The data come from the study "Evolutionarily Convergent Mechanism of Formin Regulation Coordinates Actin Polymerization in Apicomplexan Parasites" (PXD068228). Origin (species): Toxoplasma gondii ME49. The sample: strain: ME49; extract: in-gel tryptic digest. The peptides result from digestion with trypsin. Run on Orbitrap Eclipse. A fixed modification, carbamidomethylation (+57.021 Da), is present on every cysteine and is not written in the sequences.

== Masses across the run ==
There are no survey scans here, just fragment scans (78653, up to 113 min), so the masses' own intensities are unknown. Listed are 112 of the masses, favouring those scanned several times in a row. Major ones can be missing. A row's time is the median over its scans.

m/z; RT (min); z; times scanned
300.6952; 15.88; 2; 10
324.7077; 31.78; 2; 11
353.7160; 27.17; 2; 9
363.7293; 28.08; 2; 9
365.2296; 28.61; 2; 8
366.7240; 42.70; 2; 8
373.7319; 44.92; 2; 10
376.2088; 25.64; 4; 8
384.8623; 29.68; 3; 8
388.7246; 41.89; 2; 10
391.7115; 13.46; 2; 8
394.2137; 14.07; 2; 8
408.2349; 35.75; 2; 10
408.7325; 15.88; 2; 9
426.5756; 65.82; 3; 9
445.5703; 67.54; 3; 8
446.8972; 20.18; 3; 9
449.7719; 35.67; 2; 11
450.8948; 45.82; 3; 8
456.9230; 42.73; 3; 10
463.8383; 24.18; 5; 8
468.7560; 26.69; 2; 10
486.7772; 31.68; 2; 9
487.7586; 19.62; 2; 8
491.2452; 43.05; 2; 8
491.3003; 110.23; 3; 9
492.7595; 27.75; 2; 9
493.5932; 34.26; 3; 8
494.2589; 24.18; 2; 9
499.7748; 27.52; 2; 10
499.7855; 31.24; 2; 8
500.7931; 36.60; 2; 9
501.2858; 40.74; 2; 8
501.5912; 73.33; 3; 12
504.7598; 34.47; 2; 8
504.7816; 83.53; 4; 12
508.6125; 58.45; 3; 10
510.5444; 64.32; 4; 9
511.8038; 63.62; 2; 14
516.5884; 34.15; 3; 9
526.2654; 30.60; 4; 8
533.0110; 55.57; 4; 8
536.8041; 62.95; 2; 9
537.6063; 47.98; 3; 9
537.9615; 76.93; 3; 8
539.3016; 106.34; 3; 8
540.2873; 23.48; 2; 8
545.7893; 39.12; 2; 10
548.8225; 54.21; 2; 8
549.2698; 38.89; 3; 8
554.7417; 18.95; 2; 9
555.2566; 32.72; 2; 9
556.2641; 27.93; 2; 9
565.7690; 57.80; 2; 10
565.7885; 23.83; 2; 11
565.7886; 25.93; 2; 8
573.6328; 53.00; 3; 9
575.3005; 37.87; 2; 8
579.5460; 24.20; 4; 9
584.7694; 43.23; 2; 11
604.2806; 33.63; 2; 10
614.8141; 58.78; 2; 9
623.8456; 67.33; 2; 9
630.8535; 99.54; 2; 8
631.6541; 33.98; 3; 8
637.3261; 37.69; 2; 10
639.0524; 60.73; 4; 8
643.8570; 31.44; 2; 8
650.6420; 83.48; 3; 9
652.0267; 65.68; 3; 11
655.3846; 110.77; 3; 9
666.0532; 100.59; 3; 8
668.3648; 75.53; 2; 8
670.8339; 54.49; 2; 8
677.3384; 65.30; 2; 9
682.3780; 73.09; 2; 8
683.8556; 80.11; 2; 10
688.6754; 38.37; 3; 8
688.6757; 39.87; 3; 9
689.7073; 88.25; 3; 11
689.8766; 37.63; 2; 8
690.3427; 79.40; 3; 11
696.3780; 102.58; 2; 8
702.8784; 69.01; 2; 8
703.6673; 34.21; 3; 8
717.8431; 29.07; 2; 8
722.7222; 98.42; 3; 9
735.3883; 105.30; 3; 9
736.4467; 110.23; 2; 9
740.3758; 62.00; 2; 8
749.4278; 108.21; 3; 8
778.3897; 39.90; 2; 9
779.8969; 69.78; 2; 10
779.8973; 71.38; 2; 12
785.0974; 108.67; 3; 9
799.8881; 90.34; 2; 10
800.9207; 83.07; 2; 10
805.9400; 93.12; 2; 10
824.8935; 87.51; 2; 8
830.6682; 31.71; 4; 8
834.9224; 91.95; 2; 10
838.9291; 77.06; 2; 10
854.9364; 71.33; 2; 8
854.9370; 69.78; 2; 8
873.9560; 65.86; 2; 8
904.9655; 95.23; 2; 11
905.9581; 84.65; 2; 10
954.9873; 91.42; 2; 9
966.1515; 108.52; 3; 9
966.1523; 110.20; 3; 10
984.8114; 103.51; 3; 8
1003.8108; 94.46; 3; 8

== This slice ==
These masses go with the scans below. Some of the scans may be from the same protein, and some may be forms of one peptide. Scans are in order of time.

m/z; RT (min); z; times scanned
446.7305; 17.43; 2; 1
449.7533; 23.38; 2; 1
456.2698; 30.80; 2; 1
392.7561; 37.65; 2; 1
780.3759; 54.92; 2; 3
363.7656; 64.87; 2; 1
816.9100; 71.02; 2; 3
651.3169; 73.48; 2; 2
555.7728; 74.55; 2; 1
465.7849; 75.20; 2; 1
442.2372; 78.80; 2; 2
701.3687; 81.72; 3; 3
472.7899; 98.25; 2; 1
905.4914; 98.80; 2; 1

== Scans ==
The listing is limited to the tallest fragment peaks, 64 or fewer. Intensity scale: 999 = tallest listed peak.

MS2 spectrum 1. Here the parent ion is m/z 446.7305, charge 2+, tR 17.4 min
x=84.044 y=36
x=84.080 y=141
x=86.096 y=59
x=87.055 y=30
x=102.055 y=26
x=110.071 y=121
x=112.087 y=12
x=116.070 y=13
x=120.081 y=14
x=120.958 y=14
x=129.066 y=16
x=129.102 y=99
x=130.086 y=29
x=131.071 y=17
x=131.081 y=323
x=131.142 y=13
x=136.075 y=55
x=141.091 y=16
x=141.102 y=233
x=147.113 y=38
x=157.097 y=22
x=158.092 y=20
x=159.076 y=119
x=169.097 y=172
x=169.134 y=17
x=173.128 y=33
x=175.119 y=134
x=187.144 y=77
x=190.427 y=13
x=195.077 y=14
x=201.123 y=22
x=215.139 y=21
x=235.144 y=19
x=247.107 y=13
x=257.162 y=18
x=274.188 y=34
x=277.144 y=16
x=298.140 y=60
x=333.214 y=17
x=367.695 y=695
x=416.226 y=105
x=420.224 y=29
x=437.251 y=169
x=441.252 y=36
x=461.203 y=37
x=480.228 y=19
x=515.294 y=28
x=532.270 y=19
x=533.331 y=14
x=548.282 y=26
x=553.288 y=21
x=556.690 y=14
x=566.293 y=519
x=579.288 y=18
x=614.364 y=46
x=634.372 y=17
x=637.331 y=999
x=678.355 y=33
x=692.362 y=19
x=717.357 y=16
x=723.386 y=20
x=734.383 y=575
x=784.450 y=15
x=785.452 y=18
First choice: SAPAEYVR - very strong
Source protein: Protein kinase domain-containing protein (TGME49_321650, S8F8L2)
Annotated peaks: {"y5": 637.331, "y6++": 367.695, "y6": 734.383, "y4": 566.293, "a2": 131.081, "internal AP-CO": 141.102, "internal AP": 169.097, "y3": 437.251, "y1": 175.119, "b2": 159.076, "internal PAE": 298.140, "immonium Y": 136.075, "internal PAEY": 461.203, "immonium E-H2O": 84.044, "y2": 274.188, "y3-NH3": 420.224, "y4-H2O": 548.282, "immonium E": 102.055, "y1-NH3": 158.092, "y2-NH3": 257.162, "y6-NH3": 717.357, "immonium R-NH3": 112.087}

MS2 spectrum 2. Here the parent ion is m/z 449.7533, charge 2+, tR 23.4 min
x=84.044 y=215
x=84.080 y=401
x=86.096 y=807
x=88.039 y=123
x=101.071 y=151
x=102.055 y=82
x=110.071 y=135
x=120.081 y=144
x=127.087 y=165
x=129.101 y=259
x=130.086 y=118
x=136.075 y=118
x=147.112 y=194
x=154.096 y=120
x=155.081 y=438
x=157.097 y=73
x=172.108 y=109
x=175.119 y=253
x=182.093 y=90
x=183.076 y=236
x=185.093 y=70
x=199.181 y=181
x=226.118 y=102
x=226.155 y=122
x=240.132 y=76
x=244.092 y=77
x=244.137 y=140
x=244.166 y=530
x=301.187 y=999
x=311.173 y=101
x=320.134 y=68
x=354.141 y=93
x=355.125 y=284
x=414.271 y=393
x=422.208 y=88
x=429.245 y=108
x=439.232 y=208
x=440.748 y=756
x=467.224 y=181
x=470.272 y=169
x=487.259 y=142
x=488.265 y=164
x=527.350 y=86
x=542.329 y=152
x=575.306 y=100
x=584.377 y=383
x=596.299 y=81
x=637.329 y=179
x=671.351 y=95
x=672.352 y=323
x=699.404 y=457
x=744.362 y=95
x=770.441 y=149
First choice: QADGLIGPK - very strong
Source protein: Lipase maturation factor 2 (TGME49_222410, A0A125YYE1)
Annotated peaks: {"y3": 301.187, "immonium L/I": 86.096, "precursor-H2O++": 440.748, "y2": 244.166, "y7": 699.404, "internal GP": 155.081, "immonium K-NH3": 84.080, "y4": 414.271, "y6": 584.377, "b4-NH3": 355.125, "y1-H2O": 129.101, "b2-NH3": 183.076, "immonium Q-NH3": 84.044, "y1": 147.112, "b5-H2O": 467.224, "b7-H2O": 637.329, "internal GP-CO": 127.087, "a1": 101.071, "y8": 770.441, "immonium D": 88.039, "y2-H2O": 226.155, "y1-NH3": 130.086, "a2": 172.108, "b4-H2O": 354.141, "b2-H2O": 182.093, "y5": 527.350, "internal ADG": 244.092}

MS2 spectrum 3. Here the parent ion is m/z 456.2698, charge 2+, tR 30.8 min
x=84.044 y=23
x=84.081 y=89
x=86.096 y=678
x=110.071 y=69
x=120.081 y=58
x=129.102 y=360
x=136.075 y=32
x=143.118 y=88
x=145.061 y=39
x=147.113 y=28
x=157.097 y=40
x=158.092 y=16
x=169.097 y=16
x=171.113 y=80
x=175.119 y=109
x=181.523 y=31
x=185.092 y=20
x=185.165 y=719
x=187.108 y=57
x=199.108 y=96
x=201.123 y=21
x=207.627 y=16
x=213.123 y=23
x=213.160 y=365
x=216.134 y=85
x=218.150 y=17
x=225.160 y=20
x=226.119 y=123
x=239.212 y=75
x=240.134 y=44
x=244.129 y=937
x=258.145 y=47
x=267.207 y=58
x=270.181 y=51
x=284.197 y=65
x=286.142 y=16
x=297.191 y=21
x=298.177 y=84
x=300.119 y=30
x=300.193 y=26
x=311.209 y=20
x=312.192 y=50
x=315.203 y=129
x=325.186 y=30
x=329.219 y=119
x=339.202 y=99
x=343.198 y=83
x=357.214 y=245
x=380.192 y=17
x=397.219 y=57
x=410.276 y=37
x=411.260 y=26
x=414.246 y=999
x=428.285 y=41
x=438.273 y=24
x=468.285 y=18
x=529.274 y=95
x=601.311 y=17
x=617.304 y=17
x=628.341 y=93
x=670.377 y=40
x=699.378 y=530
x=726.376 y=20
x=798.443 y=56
First choice: LVAVDPAAR - very strong
Source protein: Protein kinase domain-containing protein (TGME49_321650, S8F8L2)
Annotated peaks: {"y4": 414.246, "a2": 185.165, "immonium L/I": 86.096, "y7": 699.378, "b2": 213.160, "y1": 175.119, "y5": 529.274, "y6": 628.341, "internal VA-CO": 143.118, "internal VA": 171.113, "b3": 284.197, "y4-NH3": 397.219, "y8": 798.443, "internal VAV": 270.181, "internal PAA": 240.134, "internal AVD": 286.142, "y1-NH3": 158.092, "y4++": 207.627, "internal PA": 169.097}

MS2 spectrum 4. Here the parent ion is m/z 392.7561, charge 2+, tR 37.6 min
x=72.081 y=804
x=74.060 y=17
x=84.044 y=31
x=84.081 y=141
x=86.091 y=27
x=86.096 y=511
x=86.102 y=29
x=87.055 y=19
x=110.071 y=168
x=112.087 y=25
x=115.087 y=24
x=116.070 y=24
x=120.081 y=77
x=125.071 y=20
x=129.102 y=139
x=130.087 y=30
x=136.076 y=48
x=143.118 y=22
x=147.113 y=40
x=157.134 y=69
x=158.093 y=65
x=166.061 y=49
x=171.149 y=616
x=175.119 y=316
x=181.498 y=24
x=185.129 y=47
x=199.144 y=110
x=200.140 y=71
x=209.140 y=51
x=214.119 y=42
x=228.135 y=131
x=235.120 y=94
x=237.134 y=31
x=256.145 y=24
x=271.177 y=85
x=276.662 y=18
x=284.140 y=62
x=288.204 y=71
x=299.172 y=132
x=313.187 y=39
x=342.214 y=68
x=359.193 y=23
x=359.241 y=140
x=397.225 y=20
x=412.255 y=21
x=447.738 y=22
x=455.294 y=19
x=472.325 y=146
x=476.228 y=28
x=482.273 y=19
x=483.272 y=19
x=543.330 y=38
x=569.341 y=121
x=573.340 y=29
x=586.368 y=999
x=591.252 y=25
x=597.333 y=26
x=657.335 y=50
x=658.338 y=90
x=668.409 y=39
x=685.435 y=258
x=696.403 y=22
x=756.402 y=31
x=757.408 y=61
First choice: VVNLAIR - very strong
Source protein: Lipase maturation factor 2 (TGME49_222410, A0A125YYE1)
Annotated peaks: {"y5": 586.368, "immonium V": 72.081, "a2": 171.149, "immonium L/I": 86.096, "y1": 175.119, "y6": 685.435, "y4": 472.325, "y3": 359.241, "internal NLA": 299.172, "internal NL": 228.135, "y5-NH3": 569.341, "b2": 199.144, "y2-NH3": 271.177, "internal NL-CO": 200.140, "y2": 288.204, "internal LA-CO": 157.134, "y3-NH3": 342.214, "y1-NH3": 158.093, "internal LA": 185.129, "internal VN": 214.119, "y6-NH3": 668.409, "b3": 313.187, "immonium R-NH3": 112.087, "internal NLAI": 412.255, "y4-NH3": 455.294, "immonium N": 87.055}

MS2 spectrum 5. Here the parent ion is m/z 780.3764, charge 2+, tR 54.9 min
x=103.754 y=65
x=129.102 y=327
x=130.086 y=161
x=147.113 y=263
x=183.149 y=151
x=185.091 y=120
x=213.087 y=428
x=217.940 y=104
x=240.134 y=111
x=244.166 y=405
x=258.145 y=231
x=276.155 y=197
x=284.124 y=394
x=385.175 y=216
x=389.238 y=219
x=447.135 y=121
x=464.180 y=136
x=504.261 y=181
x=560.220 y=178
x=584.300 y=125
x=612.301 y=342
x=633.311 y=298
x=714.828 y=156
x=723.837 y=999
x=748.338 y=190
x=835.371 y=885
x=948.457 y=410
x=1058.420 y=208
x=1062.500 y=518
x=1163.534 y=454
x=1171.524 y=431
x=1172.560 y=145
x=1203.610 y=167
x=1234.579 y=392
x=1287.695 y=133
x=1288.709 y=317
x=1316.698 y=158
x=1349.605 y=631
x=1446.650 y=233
First choice: IPDATNLSDEDIEK - very strong
Source protein: Protein kinase domain-containing protein (TGME49_321650, S8F8L2)
Annotated peaks: {"y13++": 723.837, "y7": 835.371, "y12": 1349.605, "y9": 1062.500, "y10": 1163.534, "b11": 1171.524, "internal PD": 213.087, "y8": 948.457, "internal PDA": 284.124, "y11": 1234.579, "b6": 612.301, "y1-H2O": 129.102, "y5": 633.311, "y1": 147.113, "y13": 1446.650, "y2-H2O": 258.145, "y3": 389.238, "internal PDAT": 385.175, "y2": 276.155, "y6": 748.338, "y4": 504.261, "y1-NH3": 130.086, "y13-H2O++": 714.828, "a2": 183.149, "internal SDED": 447.135, "internal PD-CO": 185.091}

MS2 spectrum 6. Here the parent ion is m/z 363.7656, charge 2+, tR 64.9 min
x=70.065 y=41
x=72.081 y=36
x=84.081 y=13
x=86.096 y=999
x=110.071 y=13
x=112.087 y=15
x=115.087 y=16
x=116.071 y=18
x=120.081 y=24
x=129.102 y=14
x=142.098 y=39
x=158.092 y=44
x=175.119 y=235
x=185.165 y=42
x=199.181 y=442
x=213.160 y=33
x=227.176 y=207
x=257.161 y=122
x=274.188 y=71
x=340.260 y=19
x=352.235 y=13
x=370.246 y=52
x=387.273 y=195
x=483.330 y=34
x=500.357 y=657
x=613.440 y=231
First choice: no confident match

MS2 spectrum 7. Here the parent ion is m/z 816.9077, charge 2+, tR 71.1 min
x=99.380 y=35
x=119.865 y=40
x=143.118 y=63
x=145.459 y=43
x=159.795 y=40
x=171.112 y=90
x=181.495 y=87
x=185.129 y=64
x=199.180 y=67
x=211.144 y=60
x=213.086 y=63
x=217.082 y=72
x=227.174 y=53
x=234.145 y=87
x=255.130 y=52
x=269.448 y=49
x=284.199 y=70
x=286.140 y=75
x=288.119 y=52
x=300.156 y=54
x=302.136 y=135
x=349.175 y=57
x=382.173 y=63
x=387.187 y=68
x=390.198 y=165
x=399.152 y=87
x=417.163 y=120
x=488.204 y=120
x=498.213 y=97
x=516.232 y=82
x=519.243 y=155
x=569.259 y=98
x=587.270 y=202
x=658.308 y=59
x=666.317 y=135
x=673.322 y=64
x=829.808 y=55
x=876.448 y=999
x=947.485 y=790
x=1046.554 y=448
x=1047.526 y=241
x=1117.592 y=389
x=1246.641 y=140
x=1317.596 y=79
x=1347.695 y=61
First choice: VADTEAVAPLFEGEGK - very strong
Source protein: Protein kinase domain-containing protein (TGME49_321650, S8F8L2)
Annotated peaks: {"y8": 876.448, "y9": 947.485, "y10": 1046.554, "y11": 1117.592, "b6": 587.270, "y4": 390.198, "y5": 519.243, "y12": 1246.641, "y6": 666.317, "internal TEA": 302.136, "internal ADTE": 417.163, "b6-H2O": 569.259, "b2": 171.112, "b5": 516.232, "b3": 286.140, "internal DT": 217.082, "b4": 387.187, "internal PLFEGE": 673.322, "a2": 143.118, "y13": 1347.695, "internal PL": 211.144, "internal EAV": 300.156, "internal ADT": 288.119}

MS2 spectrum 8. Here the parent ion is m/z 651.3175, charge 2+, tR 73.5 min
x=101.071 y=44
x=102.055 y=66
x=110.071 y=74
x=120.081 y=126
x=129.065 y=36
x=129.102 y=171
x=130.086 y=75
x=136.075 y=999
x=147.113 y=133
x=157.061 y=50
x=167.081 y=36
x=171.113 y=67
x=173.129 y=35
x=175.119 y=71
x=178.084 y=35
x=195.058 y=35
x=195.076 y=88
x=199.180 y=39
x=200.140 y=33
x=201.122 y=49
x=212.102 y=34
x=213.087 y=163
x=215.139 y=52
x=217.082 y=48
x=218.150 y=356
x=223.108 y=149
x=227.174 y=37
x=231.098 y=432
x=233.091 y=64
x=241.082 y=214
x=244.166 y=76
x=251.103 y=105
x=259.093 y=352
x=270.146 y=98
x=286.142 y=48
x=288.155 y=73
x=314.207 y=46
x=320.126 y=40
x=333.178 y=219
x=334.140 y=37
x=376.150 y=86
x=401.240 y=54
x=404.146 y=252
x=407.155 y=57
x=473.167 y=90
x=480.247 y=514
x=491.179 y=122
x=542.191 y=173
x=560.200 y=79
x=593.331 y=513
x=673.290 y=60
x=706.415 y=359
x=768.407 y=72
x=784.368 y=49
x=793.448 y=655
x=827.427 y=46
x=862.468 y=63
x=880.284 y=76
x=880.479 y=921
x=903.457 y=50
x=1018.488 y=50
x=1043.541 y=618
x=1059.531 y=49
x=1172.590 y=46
First choice: EEYSSLLFDAK - very strong
Source protein: Protein kinase domain-containing protein (TGME49_321650, S8F8L2)
Annotated peaks: {"immonium Y": 136.075, "y8": 880.479, "y7": 793.448, "y9": 1043.541, "y4": 480.247, "y5": 593.331, "a2": 231.098, "y6": 706.415, "y2": 218.150, "b2": 259.093, "b3-H2O": 404.146, "y3": 333.178, "b2-H2O": 241.082, "y1-H2O": 129.102, "internal YS-CO": 223.108, "y1": 147.113, "immonium F": 120.081, "b4-H2O": 491.179, "internal YS": 251.103, "internal SSL-H2O": 270.146, "y1-NH3": 130.086, "internal SSL": 288.155, "a1": 102.055, "internal YS-H2O": 233.091, "y8-H2O": 862.468, "internal SSLL": 401.240, "y2-NH3": 201.122, "internal SLL": 314.207, "y10": 1172.590, "internal LL-CO": 199.180, "internal FDA": 334.140, "internal LL": 227.174, "y2-H2O": 200.140}

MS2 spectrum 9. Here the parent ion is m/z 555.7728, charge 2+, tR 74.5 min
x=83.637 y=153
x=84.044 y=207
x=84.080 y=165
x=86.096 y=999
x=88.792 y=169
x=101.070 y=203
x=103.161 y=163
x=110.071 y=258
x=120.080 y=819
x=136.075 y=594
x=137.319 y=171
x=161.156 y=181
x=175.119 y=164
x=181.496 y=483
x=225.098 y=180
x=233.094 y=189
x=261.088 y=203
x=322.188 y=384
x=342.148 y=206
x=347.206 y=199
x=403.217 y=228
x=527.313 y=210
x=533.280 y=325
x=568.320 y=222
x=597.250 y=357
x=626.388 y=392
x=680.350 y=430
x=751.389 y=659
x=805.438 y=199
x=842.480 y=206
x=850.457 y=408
First choice: EMVAFWATR - very strong
Source protein: Protein kinase domain-containing protein (TGME49_321650, S8F8L2)
Annotated peaks: {"immonium F": 120.080, "y6": 751.389, "y5": 680.350, "y7": 850.457, "y4": 533.280, "immonium E-H2O": 84.044, "b3-H2O": 342.148, "b2": 261.088, "y3": 347.206, "a2": 233.094, "y1": 175.119}

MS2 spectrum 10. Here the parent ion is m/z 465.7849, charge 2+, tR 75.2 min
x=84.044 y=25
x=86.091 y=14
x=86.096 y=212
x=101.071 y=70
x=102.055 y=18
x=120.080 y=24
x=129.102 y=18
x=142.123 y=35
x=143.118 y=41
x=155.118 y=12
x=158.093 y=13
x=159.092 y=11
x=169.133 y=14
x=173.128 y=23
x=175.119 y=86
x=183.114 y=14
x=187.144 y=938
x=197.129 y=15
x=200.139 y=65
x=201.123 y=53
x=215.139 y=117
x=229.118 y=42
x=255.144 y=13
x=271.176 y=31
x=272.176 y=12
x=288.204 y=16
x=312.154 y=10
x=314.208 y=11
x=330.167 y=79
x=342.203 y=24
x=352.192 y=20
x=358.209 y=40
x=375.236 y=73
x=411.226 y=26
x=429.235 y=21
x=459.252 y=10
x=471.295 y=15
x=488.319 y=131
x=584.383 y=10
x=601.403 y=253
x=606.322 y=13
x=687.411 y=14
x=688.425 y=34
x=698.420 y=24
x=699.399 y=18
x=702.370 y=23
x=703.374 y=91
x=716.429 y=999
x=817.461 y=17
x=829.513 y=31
First choice: TIDLLSIR - very strong
Source protein: Lipase maturation factor 2 (TGME49_222410, A0A125YYE1)
Annotated peaks: {"y6": 716.429, "a2": 187.144, "y5": 601.403, "immonium L/I": 86.096, "y4": 488.319, "b2": 215.139, "y1": 175.119, "b3": 330.167, "y3": 375.236, "internal LS": 201.123, "internal ID": 229.118, "y3-NH3": 358.209, "y2-NH3": 271.176, "y7": 829.513, "internal IDL": 342.203, "y6-H2O": 698.420, "internal LS-CO": 173.128, "internal DLLS": 429.235, "y6-NH3": 699.399, "y2": 288.204, "y4-NH3": 471.295, "b2-H2O": 197.129, "internal LS-H2O": 183.114, "y1-NH3": 158.093, "internal LLS": 314.208, "y5-NH3": 584.383, "b3-H2O": 312.154}

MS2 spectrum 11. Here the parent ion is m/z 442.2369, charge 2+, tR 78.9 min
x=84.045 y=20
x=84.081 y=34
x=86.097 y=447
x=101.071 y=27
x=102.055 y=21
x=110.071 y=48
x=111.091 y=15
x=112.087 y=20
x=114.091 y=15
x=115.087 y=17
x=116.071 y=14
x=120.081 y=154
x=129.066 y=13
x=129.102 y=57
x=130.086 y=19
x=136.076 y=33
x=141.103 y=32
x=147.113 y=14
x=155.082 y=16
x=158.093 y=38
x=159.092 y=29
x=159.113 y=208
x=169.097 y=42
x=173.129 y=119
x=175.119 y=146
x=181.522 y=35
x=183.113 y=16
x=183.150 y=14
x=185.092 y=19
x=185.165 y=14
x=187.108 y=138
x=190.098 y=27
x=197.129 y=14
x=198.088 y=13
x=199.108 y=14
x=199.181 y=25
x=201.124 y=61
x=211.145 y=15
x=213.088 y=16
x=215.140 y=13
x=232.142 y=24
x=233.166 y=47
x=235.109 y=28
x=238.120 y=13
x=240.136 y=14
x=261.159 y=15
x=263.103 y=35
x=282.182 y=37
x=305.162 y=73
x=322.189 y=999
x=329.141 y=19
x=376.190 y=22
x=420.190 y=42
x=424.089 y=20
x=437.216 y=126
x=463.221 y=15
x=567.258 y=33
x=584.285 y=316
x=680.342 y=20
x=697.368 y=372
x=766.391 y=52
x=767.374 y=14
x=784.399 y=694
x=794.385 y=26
First choice: VSLFDFR - very strong
Source protein: Lipase maturation factor 2 (TGME49_222410, A0A125YYE1)
Annotated peaks: {"y2": 322.189, "y6": 784.399, "immonium L/I": 86.097, "y5": 697.368, "y4": 584.285, "a2": 159.113, "immonium F": 120.081, "y1": 175.119, "b2": 187.108, "y3": 437.216, "internal SL-CO": 173.129, "y2-NH3": 305.162, "internal SL": 201.124, "y6-H2O": 766.391, "internal LF-CO": 233.166, "b2-H2O": 169.097, "y3-NH3": 420.190, "y1-NH3": 158.093, "b3-H2O": 282.182, "internal FD": 263.103, "y4-NH3": 567.258, "internal FD-CO": 235.109, "internal LFD": 376.190, "immonium R-NH3": 112.087, "y5-NH3": 680.342, "internal SL-H2O": 183.113, "internal LF": 261.159, "internal SLFD": 463.221, "y6-NH3": 767.374}

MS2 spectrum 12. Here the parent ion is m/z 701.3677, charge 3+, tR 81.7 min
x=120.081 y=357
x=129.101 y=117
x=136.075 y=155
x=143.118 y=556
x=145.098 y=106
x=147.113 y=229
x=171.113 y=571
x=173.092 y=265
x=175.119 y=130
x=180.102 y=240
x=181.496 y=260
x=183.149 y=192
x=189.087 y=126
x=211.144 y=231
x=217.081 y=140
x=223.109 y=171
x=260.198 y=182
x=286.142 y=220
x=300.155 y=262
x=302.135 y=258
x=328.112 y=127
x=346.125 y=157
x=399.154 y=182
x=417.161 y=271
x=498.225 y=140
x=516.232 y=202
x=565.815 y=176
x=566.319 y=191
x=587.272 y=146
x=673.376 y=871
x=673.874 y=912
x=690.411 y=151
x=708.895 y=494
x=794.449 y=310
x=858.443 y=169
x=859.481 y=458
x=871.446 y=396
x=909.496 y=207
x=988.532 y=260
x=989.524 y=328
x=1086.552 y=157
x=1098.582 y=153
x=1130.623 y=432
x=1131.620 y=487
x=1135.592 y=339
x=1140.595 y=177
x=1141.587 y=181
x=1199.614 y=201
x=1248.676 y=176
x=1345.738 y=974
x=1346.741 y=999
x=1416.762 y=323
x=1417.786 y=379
Compared with scan 7, the neutral mass is about 469.28 Da heavier. Shared peaks include that scan's b2, b3, b5 and b6. Moved by the same mass: that scan's y4 to 859.481 (y8 here), y5 to 988.532 (y9 here), y6 to 1135.592 (y10 here), y8 to 1345.738 (y12 here), y9 to 1416.762 (y13 here).
First choice: VADTEAVAPLFEGEGKDILK - strong
Source protein: Protein kinase domain-containing protein (TGME49_321650, S8F8L2)
Annotated peaks: {"y12 13C": 1346.741, "y12": 1345.738, "y12++ 13C": 673.874, "y12++": 673.376, "b2": 171.113, "a2": 143.118, "y13++": 708.895, "y8": 859.481, "immonium F": 120.081, "y10": 1135.592, "y13": 1416.762, "internal ADTE": 417.161, "internal EAV": 300.155, "y9": 988.532, "internal TEA": 302.135, "internal PL": 211.144, "y1": 147.113, "b3": 286.142, "b5": 516.232, "internal PL-CO": 183.149, "y2": 260.198, "y11": 1248.676, "internal DTE": 346.125, "b6": 587.272, "internal DT": 217.081, "b5-H2O": 498.225, "internal DTE-H2O": 328.112, "internal DT-CO": 189.087, "y1-H2O": 129.101}

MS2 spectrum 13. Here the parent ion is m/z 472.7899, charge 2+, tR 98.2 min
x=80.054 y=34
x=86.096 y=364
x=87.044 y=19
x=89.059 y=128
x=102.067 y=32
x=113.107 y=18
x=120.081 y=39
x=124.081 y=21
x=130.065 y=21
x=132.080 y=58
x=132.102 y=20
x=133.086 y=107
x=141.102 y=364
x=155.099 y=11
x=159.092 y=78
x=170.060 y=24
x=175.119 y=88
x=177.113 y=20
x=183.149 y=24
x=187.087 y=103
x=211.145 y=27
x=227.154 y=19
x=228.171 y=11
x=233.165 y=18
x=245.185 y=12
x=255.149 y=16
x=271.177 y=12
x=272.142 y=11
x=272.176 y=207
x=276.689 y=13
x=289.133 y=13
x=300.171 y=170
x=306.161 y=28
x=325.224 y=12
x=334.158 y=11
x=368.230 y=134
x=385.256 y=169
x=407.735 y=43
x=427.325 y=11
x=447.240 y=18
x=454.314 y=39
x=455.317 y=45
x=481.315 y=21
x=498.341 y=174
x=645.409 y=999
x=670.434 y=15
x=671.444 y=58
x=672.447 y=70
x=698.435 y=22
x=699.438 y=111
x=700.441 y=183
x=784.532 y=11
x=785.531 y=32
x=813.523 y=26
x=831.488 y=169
First choice: LWFLPLR - very strong
Source protein: Lipase maturation factor 2 (TGME49_222410, A0A125YYE1)
Annotated peaks: {"y5": 645.409, "immonium L/I": 86.096, "a2": 272.176, "y4": 498.341, "b2": 300.171, "y6": 831.488, "y3": 385.256, "y3-NH3": 368.230, "y1": 175.119, "immonium W": 159.092, "y6-NH3++": 407.735, "immonium F": 120.081, "internal WF-CO": 306.161, "internal LP": 211.145, "internal LP-CO": 183.149, "y4-NH3": 481.315, "b3": 447.240, "y2-NH3": 271.177, "internal WF": 334.158}

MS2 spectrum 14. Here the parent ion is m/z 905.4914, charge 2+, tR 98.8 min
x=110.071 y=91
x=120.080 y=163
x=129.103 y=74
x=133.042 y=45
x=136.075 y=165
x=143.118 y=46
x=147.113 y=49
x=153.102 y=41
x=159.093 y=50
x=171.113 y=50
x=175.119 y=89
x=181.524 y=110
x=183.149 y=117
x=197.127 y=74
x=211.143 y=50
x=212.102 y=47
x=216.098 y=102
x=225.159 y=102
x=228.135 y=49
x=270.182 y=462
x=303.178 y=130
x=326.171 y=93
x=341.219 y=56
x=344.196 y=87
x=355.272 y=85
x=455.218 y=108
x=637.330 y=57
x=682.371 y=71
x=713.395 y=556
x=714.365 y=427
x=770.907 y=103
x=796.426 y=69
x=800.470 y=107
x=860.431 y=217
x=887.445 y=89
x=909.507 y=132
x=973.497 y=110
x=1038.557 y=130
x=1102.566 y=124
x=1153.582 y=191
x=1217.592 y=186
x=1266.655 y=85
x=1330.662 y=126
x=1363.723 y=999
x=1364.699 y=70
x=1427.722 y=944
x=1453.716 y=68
First choice: VGILPLDELM(+15.99)PALEQR - very strong
Source protein: Lipase maturation factor 2 (TGME49_222410, A0A125YYE1)
Annotated peaks: {"y12-CH4SO": 1363.723, "y12": 1427.722, "y6": 713.395, "b3": 270.182, "y12++": 714.365, "y7": 860.431, "y10-CH4SO": 1153.582, "y10": 1217.592, "y9-CH4SO": 1038.557, "y2": 303.178, "y11": 1330.662, "y9": 1102.566, "internal LP-CO": 183.149, "internal PLDE": 455.218, "y13++": 770.907, "internal PLD": 326.171, "y1": 175.119, "a2": 129.103, "internal GI": 171.113, "internal LP": 211.143, "internal GI-CO": 143.118}

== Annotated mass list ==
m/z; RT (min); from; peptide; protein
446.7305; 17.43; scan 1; SAPAEYVR; Protein kinase domain-containing protein (S8F8L2)
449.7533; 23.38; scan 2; QADGLIGPK; Lipase maturation factor 2 (A0A125YYE1)
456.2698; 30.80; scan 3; LVAVDPAAR; Protein kinase domain-containing protein (S8F8L2)
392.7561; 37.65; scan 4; VVNLAIR; Lipase maturation factor 2 (A0A125YYE1)
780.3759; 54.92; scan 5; IPDATNLSDEDIEK; Protein kinase domain-containing protein (S8F8L2)
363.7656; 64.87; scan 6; unknown; -
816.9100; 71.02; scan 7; VADTEAVAPLFEGEGK; Protein kinase domain-containing protein (S8F8L2)
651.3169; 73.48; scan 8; EEYSSLLFDAK; Protein kinase domain-containing protein (S8F8L2)
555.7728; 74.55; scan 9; EMVAFWATR; Protein kinase domain-containing protein (S8F8L2)
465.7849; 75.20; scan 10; TIDLLSIR; Lipase maturation factor 2 (A0A125YYE1)
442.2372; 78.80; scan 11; VSLFDFR; Lipase maturation factor 2 (A0A125YYE1)
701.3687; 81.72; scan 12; VADTEAVAPLFEGEGKDILK; Protein kinase domain-containing protein (S8F8L2)
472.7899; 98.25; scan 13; LWFLPLR; Lipase maturation factor 2 (A0A125YYE1)
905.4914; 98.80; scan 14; VGILPLDELM(+15.99)PALEQR; Lipase maturation factor 2 (A0A125YYE1)

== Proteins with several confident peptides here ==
- Scans 1, 3, 5, 7, 8, 9 and 12: 7 peptides of Protein kinase domain-containing protein (TGME49_321650, S8F8L2). These scans cover residues 1147-1157, 1163-1171, 1185-1198 and 1314-1350 of its 1375 residues.
- Scans 2, 4, 10, 11, 13 and 14: 6 peptides of Lipase maturation factor 2 (TGME49_222410, A0A125YYE1). These scans cover residues 148-172, 552-558, 562-568, 629-635 and 684-691 of its 709 residues.